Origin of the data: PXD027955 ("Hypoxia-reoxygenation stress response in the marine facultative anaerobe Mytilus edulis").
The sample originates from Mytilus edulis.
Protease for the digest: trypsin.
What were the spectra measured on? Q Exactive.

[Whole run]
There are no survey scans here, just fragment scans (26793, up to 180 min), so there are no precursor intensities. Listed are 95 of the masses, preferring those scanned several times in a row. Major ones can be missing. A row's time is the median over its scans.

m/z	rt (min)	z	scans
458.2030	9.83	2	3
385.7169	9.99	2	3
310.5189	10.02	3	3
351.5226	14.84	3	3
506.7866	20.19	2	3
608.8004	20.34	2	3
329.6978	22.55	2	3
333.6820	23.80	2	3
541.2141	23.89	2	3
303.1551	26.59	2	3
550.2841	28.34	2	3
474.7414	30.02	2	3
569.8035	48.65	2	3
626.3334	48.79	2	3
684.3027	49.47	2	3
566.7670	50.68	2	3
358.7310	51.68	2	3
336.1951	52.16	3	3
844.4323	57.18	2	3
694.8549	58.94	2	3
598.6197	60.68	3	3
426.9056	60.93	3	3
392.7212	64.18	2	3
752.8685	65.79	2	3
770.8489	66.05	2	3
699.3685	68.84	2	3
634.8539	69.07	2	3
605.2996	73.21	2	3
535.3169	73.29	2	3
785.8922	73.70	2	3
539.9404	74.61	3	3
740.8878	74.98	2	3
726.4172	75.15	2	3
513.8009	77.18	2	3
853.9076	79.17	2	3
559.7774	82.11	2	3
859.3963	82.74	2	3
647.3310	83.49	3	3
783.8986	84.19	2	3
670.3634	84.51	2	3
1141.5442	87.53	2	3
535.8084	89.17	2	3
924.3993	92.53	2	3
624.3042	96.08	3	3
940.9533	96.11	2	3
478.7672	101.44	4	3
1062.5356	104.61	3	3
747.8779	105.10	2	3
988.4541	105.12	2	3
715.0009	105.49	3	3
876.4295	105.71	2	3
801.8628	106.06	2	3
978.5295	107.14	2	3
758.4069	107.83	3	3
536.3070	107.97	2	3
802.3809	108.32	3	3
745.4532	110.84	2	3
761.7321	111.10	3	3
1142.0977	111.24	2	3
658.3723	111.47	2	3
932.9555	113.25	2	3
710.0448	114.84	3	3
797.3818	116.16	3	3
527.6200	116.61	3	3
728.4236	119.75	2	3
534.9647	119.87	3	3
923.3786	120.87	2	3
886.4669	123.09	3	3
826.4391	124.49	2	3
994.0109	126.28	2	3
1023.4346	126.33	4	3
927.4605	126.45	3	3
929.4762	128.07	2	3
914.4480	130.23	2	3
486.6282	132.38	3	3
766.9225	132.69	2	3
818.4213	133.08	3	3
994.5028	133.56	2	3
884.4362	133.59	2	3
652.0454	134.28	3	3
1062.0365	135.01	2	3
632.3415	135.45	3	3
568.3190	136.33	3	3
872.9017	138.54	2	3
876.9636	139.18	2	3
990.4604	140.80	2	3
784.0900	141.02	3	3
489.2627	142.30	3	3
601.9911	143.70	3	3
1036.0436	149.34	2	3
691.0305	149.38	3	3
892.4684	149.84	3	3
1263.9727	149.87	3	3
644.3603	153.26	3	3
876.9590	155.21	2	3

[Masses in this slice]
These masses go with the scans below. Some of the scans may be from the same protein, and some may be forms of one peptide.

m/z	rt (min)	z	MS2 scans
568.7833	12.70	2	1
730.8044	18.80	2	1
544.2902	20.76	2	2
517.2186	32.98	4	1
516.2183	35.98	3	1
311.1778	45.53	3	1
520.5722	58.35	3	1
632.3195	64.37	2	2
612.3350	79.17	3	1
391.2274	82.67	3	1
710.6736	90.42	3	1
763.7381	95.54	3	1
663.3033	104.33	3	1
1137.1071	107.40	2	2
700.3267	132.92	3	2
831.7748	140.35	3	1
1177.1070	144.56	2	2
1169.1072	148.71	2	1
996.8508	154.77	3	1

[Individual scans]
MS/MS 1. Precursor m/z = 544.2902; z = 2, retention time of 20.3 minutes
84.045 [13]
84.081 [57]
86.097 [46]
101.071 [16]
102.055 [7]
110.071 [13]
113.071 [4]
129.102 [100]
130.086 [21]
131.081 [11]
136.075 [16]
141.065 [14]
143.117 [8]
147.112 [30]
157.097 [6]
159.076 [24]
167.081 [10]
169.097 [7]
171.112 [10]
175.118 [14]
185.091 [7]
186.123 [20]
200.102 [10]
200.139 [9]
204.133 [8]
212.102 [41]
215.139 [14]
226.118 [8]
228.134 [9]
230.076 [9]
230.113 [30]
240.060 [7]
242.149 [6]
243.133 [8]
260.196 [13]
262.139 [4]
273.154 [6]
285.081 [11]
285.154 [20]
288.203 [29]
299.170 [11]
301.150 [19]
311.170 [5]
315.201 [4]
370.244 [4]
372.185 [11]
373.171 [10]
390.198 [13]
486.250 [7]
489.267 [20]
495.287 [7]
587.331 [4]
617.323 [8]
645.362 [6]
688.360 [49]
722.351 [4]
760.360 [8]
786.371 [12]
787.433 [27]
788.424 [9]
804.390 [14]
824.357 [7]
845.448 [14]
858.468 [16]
Call: ASAAVAQVQDK, 99%
Fragment assignments:
147.112: y1
262.139: y2
390.198: y3
489.267: y4
617.323: y5
688.360: y6
787.433: y7
858.468: y8
159.076: b2
230.113: b3
301.150: b4
129.102: y1-H2O
130.086: y1-NH3
372.185: y3-H2O
373.171: y3-NH3
141.065: b2-H2O
212.102: b3-H2O
131.081: a2
273.154: a4
242.149: internal AAV
299.170: internal VAQ
84.045: imm Q-NH3
84.081: imm K-NH3
101.071: imm Q

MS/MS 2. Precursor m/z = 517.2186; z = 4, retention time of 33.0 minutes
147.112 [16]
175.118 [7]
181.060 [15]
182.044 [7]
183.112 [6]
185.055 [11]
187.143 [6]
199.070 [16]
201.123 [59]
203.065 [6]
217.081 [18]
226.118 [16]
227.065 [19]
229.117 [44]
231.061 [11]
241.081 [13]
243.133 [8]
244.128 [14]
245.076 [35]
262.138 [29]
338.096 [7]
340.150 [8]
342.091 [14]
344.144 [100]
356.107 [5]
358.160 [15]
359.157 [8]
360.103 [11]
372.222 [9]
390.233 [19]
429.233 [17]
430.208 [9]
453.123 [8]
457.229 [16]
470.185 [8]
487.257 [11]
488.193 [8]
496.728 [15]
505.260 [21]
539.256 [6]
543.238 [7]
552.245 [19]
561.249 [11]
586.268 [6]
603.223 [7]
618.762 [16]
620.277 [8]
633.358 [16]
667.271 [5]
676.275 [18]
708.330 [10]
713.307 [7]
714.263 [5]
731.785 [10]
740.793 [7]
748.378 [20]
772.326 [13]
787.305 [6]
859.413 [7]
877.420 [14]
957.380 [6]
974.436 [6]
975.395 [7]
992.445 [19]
Call: VEDLEEDDEDEDKDKDK, 99%
Fragment assignments:
147.112: y1
262.138: y2
390.233: y3
505.260: y4
633.358: y5
748.378: y6
877.420: y7
992.445: y8
496.728: y8++
561.249: y9++
618.762: y10++
676.275: y11++
740.793: y12++
229.117: b2
344.144: b3
457.229: b4
586.268: b5
244.128: y2-H2O
372.222: y3-H2O
859.413: y7-H2O
430.208: y7-H2O++
974.436: y8-H2O
552.245: y9-H2O++
667.271: y11-H2O++
731.785: y12-H2O++
201.123: a2
429.233: a4
203.065: internal DD-CO
217.081: internal ED-CO
227.065: internal ED-H2O
231.061: internal DD
243.133: internal LE
245.076: internal ED
340.150: internal EDL-H2O
342.091: internal EDD-H2O
358.160: internal EDL
359.157: internal DKD
360.103: internal EDD
488.193: internal DEDK

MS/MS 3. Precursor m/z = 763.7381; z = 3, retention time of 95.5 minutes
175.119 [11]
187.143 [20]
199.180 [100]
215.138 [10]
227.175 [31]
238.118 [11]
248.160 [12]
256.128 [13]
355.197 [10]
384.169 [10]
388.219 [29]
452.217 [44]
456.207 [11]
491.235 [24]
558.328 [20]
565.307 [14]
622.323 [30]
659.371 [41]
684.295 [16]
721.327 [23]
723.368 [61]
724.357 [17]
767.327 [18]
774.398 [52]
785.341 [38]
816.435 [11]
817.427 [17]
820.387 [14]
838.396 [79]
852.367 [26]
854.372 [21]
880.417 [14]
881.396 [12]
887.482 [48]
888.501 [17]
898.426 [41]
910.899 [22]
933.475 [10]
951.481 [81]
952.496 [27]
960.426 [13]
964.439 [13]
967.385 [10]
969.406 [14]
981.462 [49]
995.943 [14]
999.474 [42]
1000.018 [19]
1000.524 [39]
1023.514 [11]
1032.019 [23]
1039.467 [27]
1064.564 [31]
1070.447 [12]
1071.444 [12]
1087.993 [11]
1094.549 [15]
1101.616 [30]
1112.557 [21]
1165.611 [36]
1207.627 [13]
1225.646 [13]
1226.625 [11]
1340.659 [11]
Call: IIPDKDNNTLTIIDTGIGM(+15.99)TK, 99%
Fragment assignments:
248.160: y2
452.217: y4
622.323: y6
723.368: y7
838.396: y8
951.481: y9
1064.564: y10
1165.611: y11
1032.019: y19++
227.175: b2
1225.646: b11
388.219: y4-CH4SO
558.328: y6-CH4SO
659.371: y7-CH4SO
774.398: y8-CH4SO
820.387: y8-H2O
887.482: y9-CH4SO
933.475: y9-H2O
1101.616: y11-CH4SO
1000.018: y19-CH4SO++
1023.514: y19-NH3++
1207.627: b11-H2O
199.180: a2
456.207: internal PDKD
684.295: internal PDKDNN
1000.524: y19-CH4SO++ iso1

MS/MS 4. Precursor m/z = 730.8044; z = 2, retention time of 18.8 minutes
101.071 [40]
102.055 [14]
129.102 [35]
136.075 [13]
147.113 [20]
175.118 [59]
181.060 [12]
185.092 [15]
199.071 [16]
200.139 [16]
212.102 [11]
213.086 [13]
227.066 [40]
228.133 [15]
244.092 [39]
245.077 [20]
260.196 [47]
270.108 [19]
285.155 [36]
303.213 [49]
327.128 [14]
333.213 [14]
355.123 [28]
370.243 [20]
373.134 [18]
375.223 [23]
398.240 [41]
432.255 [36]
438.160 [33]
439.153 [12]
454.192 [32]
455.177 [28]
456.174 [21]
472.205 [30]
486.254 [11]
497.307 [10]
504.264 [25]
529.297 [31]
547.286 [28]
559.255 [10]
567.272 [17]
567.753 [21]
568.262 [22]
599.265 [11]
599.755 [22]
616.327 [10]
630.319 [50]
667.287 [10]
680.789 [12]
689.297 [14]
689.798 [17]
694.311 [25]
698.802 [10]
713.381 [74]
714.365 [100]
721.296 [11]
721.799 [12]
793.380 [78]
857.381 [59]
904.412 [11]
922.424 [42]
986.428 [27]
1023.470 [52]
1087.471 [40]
Call: EDQTEYM(+15.99)DEKR picked at isotope +1, 99%
Fragment assignments:
175.118: y1
303.213: y2
432.255: y3
547.286: y4
694.311: y5
857.381: y6
986.428: y7
1087.471: y8
245.077: b2
373.134: b3
630.319: y5-CH4SO
793.380: y6-CH4SO
922.424: y7-CH4SO
1023.470: y8-CH4SO
599.265: y9-H2O++
599.755: y9-NH3++
227.066: b2-H2O
355.123: b3-H2O
456.174: b4-H2O
102.055: a1
721.296: precursor-H2O++
101.071: imm Q
136.075: imm Y
721.799: precursor-H2O++ iso1

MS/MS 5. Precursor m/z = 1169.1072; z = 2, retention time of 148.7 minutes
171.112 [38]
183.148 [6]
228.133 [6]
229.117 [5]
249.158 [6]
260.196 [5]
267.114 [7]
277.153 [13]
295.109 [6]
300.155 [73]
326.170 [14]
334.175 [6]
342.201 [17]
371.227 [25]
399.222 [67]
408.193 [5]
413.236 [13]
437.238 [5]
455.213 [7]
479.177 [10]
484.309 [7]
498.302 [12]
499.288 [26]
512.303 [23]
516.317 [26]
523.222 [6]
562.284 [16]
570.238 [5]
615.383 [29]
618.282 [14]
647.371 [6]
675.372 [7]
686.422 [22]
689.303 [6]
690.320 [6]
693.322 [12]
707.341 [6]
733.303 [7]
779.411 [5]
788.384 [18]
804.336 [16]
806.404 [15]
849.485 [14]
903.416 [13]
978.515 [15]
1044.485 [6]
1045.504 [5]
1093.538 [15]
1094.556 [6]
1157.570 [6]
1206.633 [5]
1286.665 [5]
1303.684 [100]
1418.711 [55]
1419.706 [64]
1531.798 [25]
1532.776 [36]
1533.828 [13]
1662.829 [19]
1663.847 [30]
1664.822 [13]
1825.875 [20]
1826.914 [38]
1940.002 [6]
Call: GLEVIYMIDPIDEYAVQQLK, 99%
Fragment assignments:
260.196: y2
516.317: y4
615.383: y5
686.422: y6
849.485: y7
978.515: y8
1093.538: y9
1206.633: y10
1303.684: y11
1418.711: y12
1531.798: y13
1662.829: y14
1825.875: y15
171.112: b2
300.155: b3
399.222: b4
512.303: b5
675.372: b6
806.404: b7
371.227: y3-NH3
498.302: y4-H2O
499.288: y4-NH3
1286.665: y11-NH3
484.309: a5
647.371: a6
228.133: internal VQ
229.117: internal EV
249.158: internal IY-CO
267.114: internal YM-CO
277.153: internal IY
295.109: internal YM
326.170: internal IDP
334.175: internal YAV
342.201: internal LEV
408.193: internal IYM
455.213: internal PIDE
479.177: internal DEYA
523.222: internal YMID
1419.706: y12 iso1

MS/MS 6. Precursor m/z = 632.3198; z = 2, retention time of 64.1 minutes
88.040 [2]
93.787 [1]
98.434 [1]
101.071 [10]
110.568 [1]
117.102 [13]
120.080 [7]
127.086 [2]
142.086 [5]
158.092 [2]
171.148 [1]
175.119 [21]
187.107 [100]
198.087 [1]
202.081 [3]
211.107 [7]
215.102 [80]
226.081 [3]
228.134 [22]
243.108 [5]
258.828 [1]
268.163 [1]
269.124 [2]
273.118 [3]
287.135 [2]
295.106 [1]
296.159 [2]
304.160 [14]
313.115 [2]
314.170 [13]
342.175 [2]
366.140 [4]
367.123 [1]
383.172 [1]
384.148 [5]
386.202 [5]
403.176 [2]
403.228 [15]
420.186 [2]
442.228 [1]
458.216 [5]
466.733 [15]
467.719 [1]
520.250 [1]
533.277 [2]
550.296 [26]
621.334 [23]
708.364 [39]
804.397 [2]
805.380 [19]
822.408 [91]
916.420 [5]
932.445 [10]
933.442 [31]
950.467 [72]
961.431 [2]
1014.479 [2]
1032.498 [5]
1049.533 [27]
Call: DVVQNSAFVER, 99%
Fragment assignments:
175.119: y1
304.160: y2
403.228: y3
550.296: y4
621.334: y5
708.364: y6
822.408: y7
950.467: y8
1049.533: y9
215.102: b2
314.170: b3
442.228: b4
158.092: y1-NH3
287.135: y2-NH3
386.202: y3-NH3
804.397: y7-H2O
805.380: y7-NH3
933.442: y8-NH3
466.733: y8-H2O++
1032.498: y9-NH3
296.159: b3-H2O
88.040: a1
187.107: a2
202.081: internal NS
228.134: internal VQ
243.108: internal QN
273.118: internal NSA
342.175: internal VQN
420.186: internal NSAF
101.071: imm Q
120.080: imm F

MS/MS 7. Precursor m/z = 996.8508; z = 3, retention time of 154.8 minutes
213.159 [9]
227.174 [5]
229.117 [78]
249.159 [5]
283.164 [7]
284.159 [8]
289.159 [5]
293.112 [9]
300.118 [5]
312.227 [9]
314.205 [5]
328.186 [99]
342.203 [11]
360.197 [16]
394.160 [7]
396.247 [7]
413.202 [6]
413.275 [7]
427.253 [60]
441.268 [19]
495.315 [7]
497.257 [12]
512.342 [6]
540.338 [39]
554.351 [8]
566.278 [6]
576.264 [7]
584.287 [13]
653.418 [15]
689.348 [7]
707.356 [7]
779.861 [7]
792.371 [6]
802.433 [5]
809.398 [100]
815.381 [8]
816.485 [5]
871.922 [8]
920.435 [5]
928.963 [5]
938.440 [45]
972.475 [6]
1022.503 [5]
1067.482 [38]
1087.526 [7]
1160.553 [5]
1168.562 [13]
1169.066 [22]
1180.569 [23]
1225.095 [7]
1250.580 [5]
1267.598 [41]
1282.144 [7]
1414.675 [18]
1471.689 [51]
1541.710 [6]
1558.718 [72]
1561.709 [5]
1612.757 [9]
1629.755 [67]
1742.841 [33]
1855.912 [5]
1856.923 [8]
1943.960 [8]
Call: DLVVLLYETSLLASGFSLEEPQSHANR, 99%
Fragment assignments:
289.159: y2
360.197: y3
497.257: y4
584.287: y5
809.398: y7
938.440: y8
1067.482: y9
1180.569: y10
1267.598: y11
1414.675: y12
1471.689: y13
1558.718: y14
779.861: y14++
1629.755: y15
815.381: y15++
1742.841: y16
871.922: y16++
1855.912: y17
1022.503: y19++
1168.562: y21++
1225.095: y22++
229.117: b2
328.186: b3
427.253: b4
540.338: b5
653.418: b6
816.485: b7
566.278: y5-H2O
792.371: y7-NH3
920.435: y8-H2O
1250.580: y11-NH3
512.342: a5
213.159: internal LV
227.174: internal LL
293.112: internal YE
312.227: internal LVV
314.205: internal SLL
394.160: internal YET
1169.066: y21++ iso1
1856.923: y17 iso1

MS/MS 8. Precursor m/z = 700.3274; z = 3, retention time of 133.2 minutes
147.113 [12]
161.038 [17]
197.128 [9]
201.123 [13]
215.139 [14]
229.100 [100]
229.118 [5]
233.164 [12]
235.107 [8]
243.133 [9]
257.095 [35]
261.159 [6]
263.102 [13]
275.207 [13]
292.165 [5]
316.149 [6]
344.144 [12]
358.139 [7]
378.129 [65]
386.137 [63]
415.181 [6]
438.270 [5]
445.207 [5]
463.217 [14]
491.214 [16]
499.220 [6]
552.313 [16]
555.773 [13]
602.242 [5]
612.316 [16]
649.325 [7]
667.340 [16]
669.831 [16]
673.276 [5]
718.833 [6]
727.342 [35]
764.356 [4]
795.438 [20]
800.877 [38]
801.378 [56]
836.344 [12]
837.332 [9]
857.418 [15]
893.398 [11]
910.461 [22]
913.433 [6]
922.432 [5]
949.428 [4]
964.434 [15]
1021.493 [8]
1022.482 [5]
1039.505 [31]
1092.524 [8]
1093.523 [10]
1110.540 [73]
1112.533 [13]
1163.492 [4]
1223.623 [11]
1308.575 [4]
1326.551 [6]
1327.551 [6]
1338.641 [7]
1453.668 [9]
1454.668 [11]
Call: C(+39.99)IELFDDIAEDKDNYKK, 75%
Fragment assignments:
147.113: y1
275.207: y2
438.270: y3
552.313: y4
667.340: y5
795.438: y6
910.461: y7
1039.505: y8
1110.540: y9
555.773: y9++
1223.623: y10
612.316: y10++
1338.641: y11
669.831: y11++
1453.668: y12
727.342: y12++
800.877: y13++
857.418: y14++
257.095: b2
386.137: b3
499.220: b4
649.325: y5-H2O
1021.493: y8-H2O
1022.482: y8-NH3
1092.524: y9-H2O
1093.523: y9-NH3
718.833: y12-NH3++
913.433: y15-NH3++
229.100: a2
358.139: a3
201.123: internal DI-CO
215.139: internal IE-CO
229.118: internal DI
233.164: internal LF-CO
235.107: internal FD-CO
243.133: internal IE
261.159: internal LF
263.102: internal FD
292.165: internal YK
344.144: internal DDI
378.129: internal FDD
415.181: internal DDIA
491.214: internal LFDD
801.378: y13++ iso1
1454.668: y12 iso1

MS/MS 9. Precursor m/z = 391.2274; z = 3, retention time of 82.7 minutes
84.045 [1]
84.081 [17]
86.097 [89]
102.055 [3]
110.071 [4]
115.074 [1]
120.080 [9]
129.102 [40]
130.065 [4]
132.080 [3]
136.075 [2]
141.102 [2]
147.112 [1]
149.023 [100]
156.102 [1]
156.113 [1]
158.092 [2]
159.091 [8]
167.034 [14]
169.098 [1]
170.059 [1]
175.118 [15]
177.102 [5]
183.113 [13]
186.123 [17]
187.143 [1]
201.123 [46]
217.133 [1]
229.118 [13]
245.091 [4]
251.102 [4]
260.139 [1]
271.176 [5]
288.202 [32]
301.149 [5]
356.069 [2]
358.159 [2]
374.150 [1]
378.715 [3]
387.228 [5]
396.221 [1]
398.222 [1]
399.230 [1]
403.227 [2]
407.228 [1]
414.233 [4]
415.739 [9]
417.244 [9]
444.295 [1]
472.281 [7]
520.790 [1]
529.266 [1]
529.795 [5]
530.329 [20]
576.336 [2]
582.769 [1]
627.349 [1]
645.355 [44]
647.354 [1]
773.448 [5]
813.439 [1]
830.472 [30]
Call: LDLGKDLEIR, 99%
Fragment assignments:
175.118: y1
288.202: y2
417.244: y3
530.329: y4
645.355: y5
773.448: y6
387.228: y6++
830.472: y7
415.739: y7++
472.281: y8++
529.795: y9++
229.118: b2
158.092: y1-NH3
271.176: y2-NH3
627.349: y5-H2O
378.715: y6-NH3++
813.439: y7-NH3
407.228: y7-NH3++
520.790: y9-H2O++
201.123: a2
186.123: internal GK
301.149: internal GKD
358.159: internal DLE
414.233: internal DLGK
84.045: imm E-H2O
84.081: imm K-NH3
86.097: imm L/I
102.055: imm E

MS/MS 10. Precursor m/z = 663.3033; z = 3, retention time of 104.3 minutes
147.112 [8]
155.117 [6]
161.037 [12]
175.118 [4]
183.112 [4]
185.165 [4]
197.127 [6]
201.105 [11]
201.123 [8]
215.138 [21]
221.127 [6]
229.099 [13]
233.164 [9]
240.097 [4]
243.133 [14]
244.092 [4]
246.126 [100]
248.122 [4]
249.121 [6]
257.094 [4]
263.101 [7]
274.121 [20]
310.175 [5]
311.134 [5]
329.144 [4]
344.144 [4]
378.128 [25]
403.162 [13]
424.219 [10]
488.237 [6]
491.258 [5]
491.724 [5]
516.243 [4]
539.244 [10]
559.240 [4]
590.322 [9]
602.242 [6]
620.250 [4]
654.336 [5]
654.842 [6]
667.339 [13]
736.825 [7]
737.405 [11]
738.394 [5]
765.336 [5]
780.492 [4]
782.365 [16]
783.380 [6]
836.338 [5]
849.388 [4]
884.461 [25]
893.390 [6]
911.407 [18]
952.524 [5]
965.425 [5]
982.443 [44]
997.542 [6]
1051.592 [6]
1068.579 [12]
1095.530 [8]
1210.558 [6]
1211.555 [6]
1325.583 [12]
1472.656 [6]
Call: C(+57.02)IELFDDIAEDKDNYK, 99%
Fragment assignments:
147.112: y1
310.175: y2
424.219: y3
539.244: y4
667.339: y5
782.365: y6
911.407: y7
982.443: y8
491.724: y8++
1095.530: y9
1210.558: y10
1325.583: y11
1472.656: y12
736.825: y12++
274.121: b2
403.162: b3
516.243: b4
765.336: y6-NH3
893.390: y7-H2O
965.425: y8-NH3
849.388: y14-NH3++
246.126: a2
215.138: internal IE-CO
243.133: internal IE
263.101: internal FD
344.144: internal DDI
378.128: internal FDD
1211.555: y10 iso1

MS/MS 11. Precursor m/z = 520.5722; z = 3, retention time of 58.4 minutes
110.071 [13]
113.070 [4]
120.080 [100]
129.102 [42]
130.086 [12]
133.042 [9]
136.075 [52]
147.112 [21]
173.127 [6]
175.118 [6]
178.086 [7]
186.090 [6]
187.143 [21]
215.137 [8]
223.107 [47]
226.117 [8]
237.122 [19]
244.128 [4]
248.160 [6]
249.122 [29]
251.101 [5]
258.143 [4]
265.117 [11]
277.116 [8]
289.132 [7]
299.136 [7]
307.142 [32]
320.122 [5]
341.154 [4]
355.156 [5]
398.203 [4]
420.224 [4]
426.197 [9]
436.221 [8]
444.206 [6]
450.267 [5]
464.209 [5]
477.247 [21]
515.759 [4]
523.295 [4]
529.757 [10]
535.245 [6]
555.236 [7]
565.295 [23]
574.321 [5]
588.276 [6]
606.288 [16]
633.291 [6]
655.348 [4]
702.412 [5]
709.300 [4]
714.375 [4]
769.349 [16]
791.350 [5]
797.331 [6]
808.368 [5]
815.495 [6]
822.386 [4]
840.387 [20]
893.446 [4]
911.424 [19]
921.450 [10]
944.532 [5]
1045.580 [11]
Call: FEEDKAAYEGLC(+57.02)K, 99%
Fragment assignments:
147.112: y1
307.142: y2
420.224: y3
477.247: y4
606.288: y5
769.349: y6
840.387: y7
911.424: y8
277.116: b2
791.350: b7
129.102: y1-H2O
130.086: y1-NH3
289.132: y2-H2O
588.276: y5-H2O
633.291: y11-H2O++
249.122: a2
244.128: internal DK
444.206: internal EDKA
120.080: imm F
133.042: imm C(cam)
136.075: imm Y

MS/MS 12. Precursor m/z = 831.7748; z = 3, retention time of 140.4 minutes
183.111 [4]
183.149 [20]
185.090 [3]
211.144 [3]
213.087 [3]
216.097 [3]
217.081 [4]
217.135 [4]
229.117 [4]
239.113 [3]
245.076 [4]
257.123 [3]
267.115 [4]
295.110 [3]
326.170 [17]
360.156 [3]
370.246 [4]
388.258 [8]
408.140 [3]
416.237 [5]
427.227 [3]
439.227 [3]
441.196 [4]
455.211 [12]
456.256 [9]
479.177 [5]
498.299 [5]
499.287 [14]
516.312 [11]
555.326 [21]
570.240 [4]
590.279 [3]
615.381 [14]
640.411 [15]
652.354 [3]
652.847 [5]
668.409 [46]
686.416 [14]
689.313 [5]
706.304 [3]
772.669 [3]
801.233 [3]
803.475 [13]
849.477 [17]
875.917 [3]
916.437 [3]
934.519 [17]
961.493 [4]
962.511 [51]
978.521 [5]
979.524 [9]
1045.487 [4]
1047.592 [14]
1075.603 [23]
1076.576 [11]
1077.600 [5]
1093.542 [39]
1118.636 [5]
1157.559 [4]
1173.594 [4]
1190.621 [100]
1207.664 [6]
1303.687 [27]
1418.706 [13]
Relative to scan 5, this peptide measures about 156.10 Da heavier. Recurring here: scan 5's y4, y5, y6, y7, y8, y9, y11 and y12. Shifted by that mass: that scan's b3 to 456.256 (b4 here), b4 to 555.326 (b5 here), b5 to 668.409 (b6 here), b7 to 962.511 (b8 here).
Call: RGLEVIYMIDPIDEYAVQQLK, 99%
Fragment assignments:
388.258: y3
516.312: y4
615.381: y5
686.416: y6
849.477: y7
978.521: y8
1093.542: y9
1303.687: y11
652.354: y11++
1418.706: y12
456.256: b4
555.326: b5
668.409: b6
416.237: b7++
962.511: b8
1075.603: b9
1190.621: b10
370.246: y3-H2O
498.299: y4-H2O
499.287: y4-NH3
961.493: y8-NH3
439.227: b4-NH3
1173.594: b10-NH3
640.411: a6
934.519: a8
183.149: internal PI-CO
185.090: internal DP-CO
211.144: internal PI
213.087: internal DP
217.081: internal DE-CO
229.117: internal EV
245.076: internal DE
257.123: internal QQ
267.115: internal YM-CO
295.110: internal YM
326.170: internal IDP
360.156: internal MID
408.140: internal DEY
427.227: internal AVQQ
441.196: internal DPID
455.211: internal PIDE
479.177: internal DEYA
689.313: internal PIDEYA

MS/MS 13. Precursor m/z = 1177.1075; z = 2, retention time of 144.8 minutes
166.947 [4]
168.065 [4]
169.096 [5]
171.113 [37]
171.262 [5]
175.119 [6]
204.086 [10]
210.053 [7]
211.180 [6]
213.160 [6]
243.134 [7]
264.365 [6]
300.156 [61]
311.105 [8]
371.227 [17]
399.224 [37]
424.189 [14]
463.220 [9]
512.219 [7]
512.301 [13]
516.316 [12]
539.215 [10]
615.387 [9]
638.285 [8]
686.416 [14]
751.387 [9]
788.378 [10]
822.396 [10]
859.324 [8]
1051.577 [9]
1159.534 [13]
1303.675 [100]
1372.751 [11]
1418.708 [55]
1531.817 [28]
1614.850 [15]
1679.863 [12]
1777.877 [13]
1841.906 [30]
Against scan 5, this peptide measures about 16.00 Da heavier. The peaks in common include scan 5's b4, b5, y4, y5, y6, y11, y12 and y13. Shifted by that mass: that scan's b7 to 822.396, y15 to 1841.906.
Call: GLEVIYM(+15.99)IDPIDEYAVQQLK, 99%
Fragment assignments:
516.316: y4
615.387: y5
686.416: y6
1303.675: y11
1418.708: y12
1531.817: y13
1841.906: y15
171.113: b2
300.156: b3
399.224: b4
512.301: b5
822.396: b7
371.227: y3-NH3
213.160: internal VI
243.134: internal LE
311.105: internal YM(+15.99)
424.189: internal IYM(+15.99)
463.220: internal EYAV
539.215: internal YM(+15.99)ID

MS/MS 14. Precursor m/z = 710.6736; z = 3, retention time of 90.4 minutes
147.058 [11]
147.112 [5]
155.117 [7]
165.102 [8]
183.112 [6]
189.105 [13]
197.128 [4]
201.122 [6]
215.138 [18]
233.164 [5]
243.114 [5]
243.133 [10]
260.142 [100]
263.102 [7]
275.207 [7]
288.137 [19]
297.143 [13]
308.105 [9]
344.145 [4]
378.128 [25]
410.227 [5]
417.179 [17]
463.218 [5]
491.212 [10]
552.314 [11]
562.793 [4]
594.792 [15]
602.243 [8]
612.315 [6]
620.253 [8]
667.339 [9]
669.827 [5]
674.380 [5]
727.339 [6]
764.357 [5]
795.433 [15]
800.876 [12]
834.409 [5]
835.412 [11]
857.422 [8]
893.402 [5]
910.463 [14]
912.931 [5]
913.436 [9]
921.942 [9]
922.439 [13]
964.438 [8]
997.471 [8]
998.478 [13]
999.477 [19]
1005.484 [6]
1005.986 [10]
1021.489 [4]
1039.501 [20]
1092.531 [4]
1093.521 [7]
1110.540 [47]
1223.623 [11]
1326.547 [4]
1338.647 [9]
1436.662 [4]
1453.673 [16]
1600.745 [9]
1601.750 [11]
Call: C(+71.04)IELFDDIAEDKDNYKK, 75%
Fragment assignments:
147.112: y1
275.207: y2
552.314: y4
667.339: y5
795.433: y6
910.463: y7
1039.501: y8
1110.540: y9
1223.623: y10
612.315: y10++
1338.647: y11
669.827: y11++
1453.673: y12
727.339: y12++
1600.745: y13
800.876: y13++
857.422: y14++
921.942: y15++
288.137: b2
417.179: b3
1021.489: y8-H2O
1092.531: y9-H2O
1093.521: y9-NH3
1436.662: y12-NH3
912.931: y15-H2O++
147.058: a1
260.142: a2
215.138: internal IE-CO
243.133: internal IE
263.102: internal FD
344.145: internal DDI
378.128: internal FDD
491.212: internal LFDD
913.436: y15-H2O++ iso1
922.439: y15++ iso1
1601.750: y13 iso1

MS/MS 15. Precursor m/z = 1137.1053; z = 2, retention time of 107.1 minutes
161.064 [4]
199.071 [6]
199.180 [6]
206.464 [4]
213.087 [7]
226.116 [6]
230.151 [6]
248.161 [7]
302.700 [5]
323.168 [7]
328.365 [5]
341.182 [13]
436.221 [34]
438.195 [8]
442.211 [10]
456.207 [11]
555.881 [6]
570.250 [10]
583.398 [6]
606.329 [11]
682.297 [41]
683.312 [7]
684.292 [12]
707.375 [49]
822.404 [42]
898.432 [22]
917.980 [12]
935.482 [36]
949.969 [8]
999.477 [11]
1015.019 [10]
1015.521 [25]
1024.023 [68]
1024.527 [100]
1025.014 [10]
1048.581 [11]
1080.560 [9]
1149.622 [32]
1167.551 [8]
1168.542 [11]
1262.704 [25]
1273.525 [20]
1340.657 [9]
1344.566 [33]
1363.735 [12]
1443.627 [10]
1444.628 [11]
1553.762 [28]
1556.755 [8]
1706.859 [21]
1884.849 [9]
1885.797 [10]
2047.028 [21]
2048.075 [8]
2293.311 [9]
Relative to scan 3, this peptide measures about 16.00 Da lighter. Shared peaks include scan 3's y2. Shifted by that mass: that scan's y4 to 436.221, y6 to 606.329, y7 to 707.375, y8 to 822.404, y9 to 935.482.
Call: IIPDKDNNTLTIIDTGIGMTK, 99%
Fragment assignments:
248.161: y2
436.221: y4
606.329: y6
707.375: y7
822.404: y8
935.482: y9
1048.581: y10
1149.622: y11
1262.704: y12
1363.735: y13
1706.859: y16
917.980: y17++
2047.028: y19
1024.023: y19++
1080.560: y20++
230.151: y2-H2O
1015.019: y19-H2O++
1015.521: y19-NH3++
199.180: a2
213.087: internal PD
341.182: internal PDK
456.207: internal PDKD
570.250: internal PDKDN
684.292: internal PDKDNN
1024.527: y19++ iso1

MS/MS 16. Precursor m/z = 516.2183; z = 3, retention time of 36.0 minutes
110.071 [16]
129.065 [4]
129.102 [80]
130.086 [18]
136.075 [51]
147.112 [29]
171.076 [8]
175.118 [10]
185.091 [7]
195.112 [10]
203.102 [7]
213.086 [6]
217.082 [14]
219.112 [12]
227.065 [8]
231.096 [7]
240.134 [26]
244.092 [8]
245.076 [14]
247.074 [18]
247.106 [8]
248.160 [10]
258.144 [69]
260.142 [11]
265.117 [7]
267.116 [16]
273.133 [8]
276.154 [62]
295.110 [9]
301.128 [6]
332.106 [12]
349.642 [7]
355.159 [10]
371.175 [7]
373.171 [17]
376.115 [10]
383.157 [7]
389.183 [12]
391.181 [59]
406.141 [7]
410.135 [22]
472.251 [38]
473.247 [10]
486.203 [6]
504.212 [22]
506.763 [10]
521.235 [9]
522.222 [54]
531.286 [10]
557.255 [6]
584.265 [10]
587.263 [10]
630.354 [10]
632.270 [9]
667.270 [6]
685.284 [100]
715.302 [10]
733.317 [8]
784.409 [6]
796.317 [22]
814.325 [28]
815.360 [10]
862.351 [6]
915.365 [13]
Call: MKEDQTEYMDEK, 99%
Fragment assignments:
147.112: y1
276.154: y2
391.181: y3
522.222: y4
685.284: y5
814.325: y6
915.365: y7
260.142: b2
389.183: b3
504.212: b4
632.270: b5
733.317: b6
862.351: b7
129.102: y1-H2O
130.086: y1-NH3
258.144: y2-H2O
373.171: y3-H2O
667.270: y5-H2O
796.317: y6-H2O
371.175: b3-H2O
486.203: b4-H2O
244.092: b4-NH3++
715.302: b6-H2O
203.102: internal TE-CO
213.086: internal TE-H2O
217.082: internal ED-CO
227.065: internal ED-H2O
231.096: internal TE
245.076: internal ED
247.074: internal MD
267.116: internal YM-CO
295.110: internal YM
376.115: internal MDE
410.135: internal YMD
136.075: imm Y

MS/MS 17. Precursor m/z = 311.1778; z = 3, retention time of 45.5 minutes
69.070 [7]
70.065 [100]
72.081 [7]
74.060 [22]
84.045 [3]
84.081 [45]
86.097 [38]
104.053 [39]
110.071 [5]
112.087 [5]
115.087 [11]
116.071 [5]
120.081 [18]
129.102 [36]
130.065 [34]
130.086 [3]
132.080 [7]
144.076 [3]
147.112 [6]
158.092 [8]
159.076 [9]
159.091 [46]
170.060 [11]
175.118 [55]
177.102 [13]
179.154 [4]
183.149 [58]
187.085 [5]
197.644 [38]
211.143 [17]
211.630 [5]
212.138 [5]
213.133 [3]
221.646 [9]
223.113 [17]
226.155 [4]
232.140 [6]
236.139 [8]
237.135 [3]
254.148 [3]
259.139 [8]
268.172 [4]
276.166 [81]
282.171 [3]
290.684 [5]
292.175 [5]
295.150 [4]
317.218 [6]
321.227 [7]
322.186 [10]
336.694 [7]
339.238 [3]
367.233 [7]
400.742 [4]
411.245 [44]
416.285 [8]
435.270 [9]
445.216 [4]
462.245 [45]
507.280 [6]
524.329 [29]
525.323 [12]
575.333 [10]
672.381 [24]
Call: MKPIWTR, 99%
Fragment assignments:
175.118: y1
276.166: y2
462.245: y3
575.333: y4
672.381: y5
336.694: y5++
400.742: y6++
158.092: y1-NH3
259.139: y2-NH3
445.216: y3-NH3
223.113: y3-NH3++
183.149: internal PI-CO
211.143: internal PI
226.155: internal KP
339.238: internal KPI
70.065: imm P
74.060: imm T
84.081: imm K-NH3
86.097: imm L/I
104.053: imm M
112.087: imm R-NH3
159.091: imm W

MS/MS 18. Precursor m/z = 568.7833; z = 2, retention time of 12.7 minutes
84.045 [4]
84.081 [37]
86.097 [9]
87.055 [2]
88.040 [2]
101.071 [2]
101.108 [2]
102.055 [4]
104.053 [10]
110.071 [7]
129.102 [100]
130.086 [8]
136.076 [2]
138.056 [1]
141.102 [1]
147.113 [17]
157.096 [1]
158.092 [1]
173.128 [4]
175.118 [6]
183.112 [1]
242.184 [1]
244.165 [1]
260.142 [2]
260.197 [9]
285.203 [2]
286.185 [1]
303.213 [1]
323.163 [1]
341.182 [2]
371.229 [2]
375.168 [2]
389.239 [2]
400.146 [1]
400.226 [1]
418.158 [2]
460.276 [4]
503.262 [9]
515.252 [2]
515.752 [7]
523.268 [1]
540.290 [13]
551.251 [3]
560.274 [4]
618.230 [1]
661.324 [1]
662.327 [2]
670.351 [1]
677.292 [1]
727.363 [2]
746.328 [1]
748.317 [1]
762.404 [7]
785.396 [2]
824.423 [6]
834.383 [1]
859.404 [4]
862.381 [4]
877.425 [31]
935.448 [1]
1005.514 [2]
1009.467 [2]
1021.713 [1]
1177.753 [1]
Call: MKDSNTAELK, 99%
Fragment assignments:
147.113: y1
260.197: y2
389.239: y3
460.276: y4
762.404: y7
877.425: y8
1005.514: y9
503.262: y9++
260.142: b2
375.168: b3
677.292: b6
129.102: y1-H2O
130.086: y1-NH3
242.184: y2-H2O
371.229: y3-H2O
859.404: y8-H2O
560.274: precursor-NH3++
418.158: internal DSNT
84.045: imm E-H2O
84.081: imm K-NH3
86.097: imm L/I
87.055: imm N
88.040: imm D
101.108: imm K
102.055: imm E
104.053: imm M

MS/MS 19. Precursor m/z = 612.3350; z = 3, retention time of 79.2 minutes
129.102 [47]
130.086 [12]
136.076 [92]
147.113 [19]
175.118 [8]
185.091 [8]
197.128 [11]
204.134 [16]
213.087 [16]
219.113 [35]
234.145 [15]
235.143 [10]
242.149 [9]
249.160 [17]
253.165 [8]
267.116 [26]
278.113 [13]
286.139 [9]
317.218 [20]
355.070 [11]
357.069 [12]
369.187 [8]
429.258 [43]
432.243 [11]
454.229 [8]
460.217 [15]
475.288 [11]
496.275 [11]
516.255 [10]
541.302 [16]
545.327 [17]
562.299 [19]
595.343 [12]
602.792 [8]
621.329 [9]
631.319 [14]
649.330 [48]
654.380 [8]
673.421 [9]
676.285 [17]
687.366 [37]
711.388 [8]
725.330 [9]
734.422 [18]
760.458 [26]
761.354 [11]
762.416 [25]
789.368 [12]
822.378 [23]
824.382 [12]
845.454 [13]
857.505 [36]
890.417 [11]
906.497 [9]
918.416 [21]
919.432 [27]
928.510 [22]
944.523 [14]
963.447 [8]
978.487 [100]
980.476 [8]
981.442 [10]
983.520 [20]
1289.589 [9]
Call: IRYESLTDPSKLDLGK, 99%
Fragment assignments:
147.113: y1
204.134: y2
317.218: y3
432.243: y4
545.327: y5
673.421: y6
760.458: y7
857.505: y8
429.258: y8++
562.299: b4
649.330: b5
762.416: b6
978.487: b8
129.102: y1-H2O
130.086: y1-NH3
253.165: b2-NH3
631.319: b5-H2O
845.454: b7-H2O
734.422: a6
185.091: internal PS
213.087: internal DP
286.139: internal DLG
654.380: internal PSKLDL
136.076: imm Y

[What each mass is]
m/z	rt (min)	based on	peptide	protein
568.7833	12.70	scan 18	MKDSNTAELK	26S proteasome non-ATPase regulatory subunit 6 (A0A8S3QT66)
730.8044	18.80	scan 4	EDQTEYM(+15.99)DEKR picked at isotope +1	HSP90A (A0A8S3UNI6)
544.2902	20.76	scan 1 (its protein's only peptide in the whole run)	ASAAVAQVQDK	Attractin,Attractin-like protein 1 (A0A8S3SMU2) (rests on one peptide)
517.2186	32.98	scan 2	VEDLEEDDEDEDKDKDK	HSP90A (A0A8S3UNI6)
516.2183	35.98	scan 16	MKEDQTEYMDEK	HSP90A (A0A8S3UNI6)
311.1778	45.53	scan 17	MKPIWTR	HSP90A (A0A8S3UNI6)
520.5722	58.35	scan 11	FEEDKAAYEGLC(+57.02)K	HSP90A (A0A8S3UNI6)
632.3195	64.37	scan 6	DVVQNSAFVER	HSP90A (A0A8S3UNI6)
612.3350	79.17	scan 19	IRYESLTDPSKLDLGK	HSP90A (A0A8S3UNI6)
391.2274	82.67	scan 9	LDLGKDLEIR	HSP90A (A0A8S3UNI6)
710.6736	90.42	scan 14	C(+71.04)IELFDDIAEDKDNYKK (uncertain)	HSP90A (A0A8S3UNI6), if the peptide is right
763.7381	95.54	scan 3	IIPDKDNNTLTIIDTGIGM(+15.99)TK	HSP90A (A0A8S3UNI6)
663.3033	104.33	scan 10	C(+57.02)IELFDDIAEDKDNYK	HSP90A (A0A8S3UNI6)
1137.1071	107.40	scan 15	IIPDKDNNTLTIIDTGIGMTK	HSP90A (A0A8S3UNI6)
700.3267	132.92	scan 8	C(+39.99)IELFDDIAEDKDNYKK (uncertain)	HSP90A (A0A8S3UNI6), if the peptide is right
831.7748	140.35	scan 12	RGLEVIYMIDPIDEYAVQQLK	HSP90A (A0A8S3UNI6)
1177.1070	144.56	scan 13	GLEVIYM(+15.99)IDPIDEYAVQQLK	HSP90A (A0A8S3UNI6)
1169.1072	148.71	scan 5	GLEVIYMIDPIDEYAVQQLK	HSP90A (A0A8S3UNI6)
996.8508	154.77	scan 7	DLVVLLYETSLLASGFSLEEPQSHANR	HSP90A (A0A8S3UNI6)

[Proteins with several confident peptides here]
- Scans 2, 3, 4, 5, 6, 7, 9, 10, 11, 12, 13, 15, 16, 17 and 19: 13 peptides of HSP90A (MEDL_57432, A0A8S3UNI6). These scans cover residues 312-353, 444-456, 507-523, 542-548, 669-684, 749-759, 763-783, 810-822 and 910-936 of its 979 residues. Scans 8 and 14 may belong here too.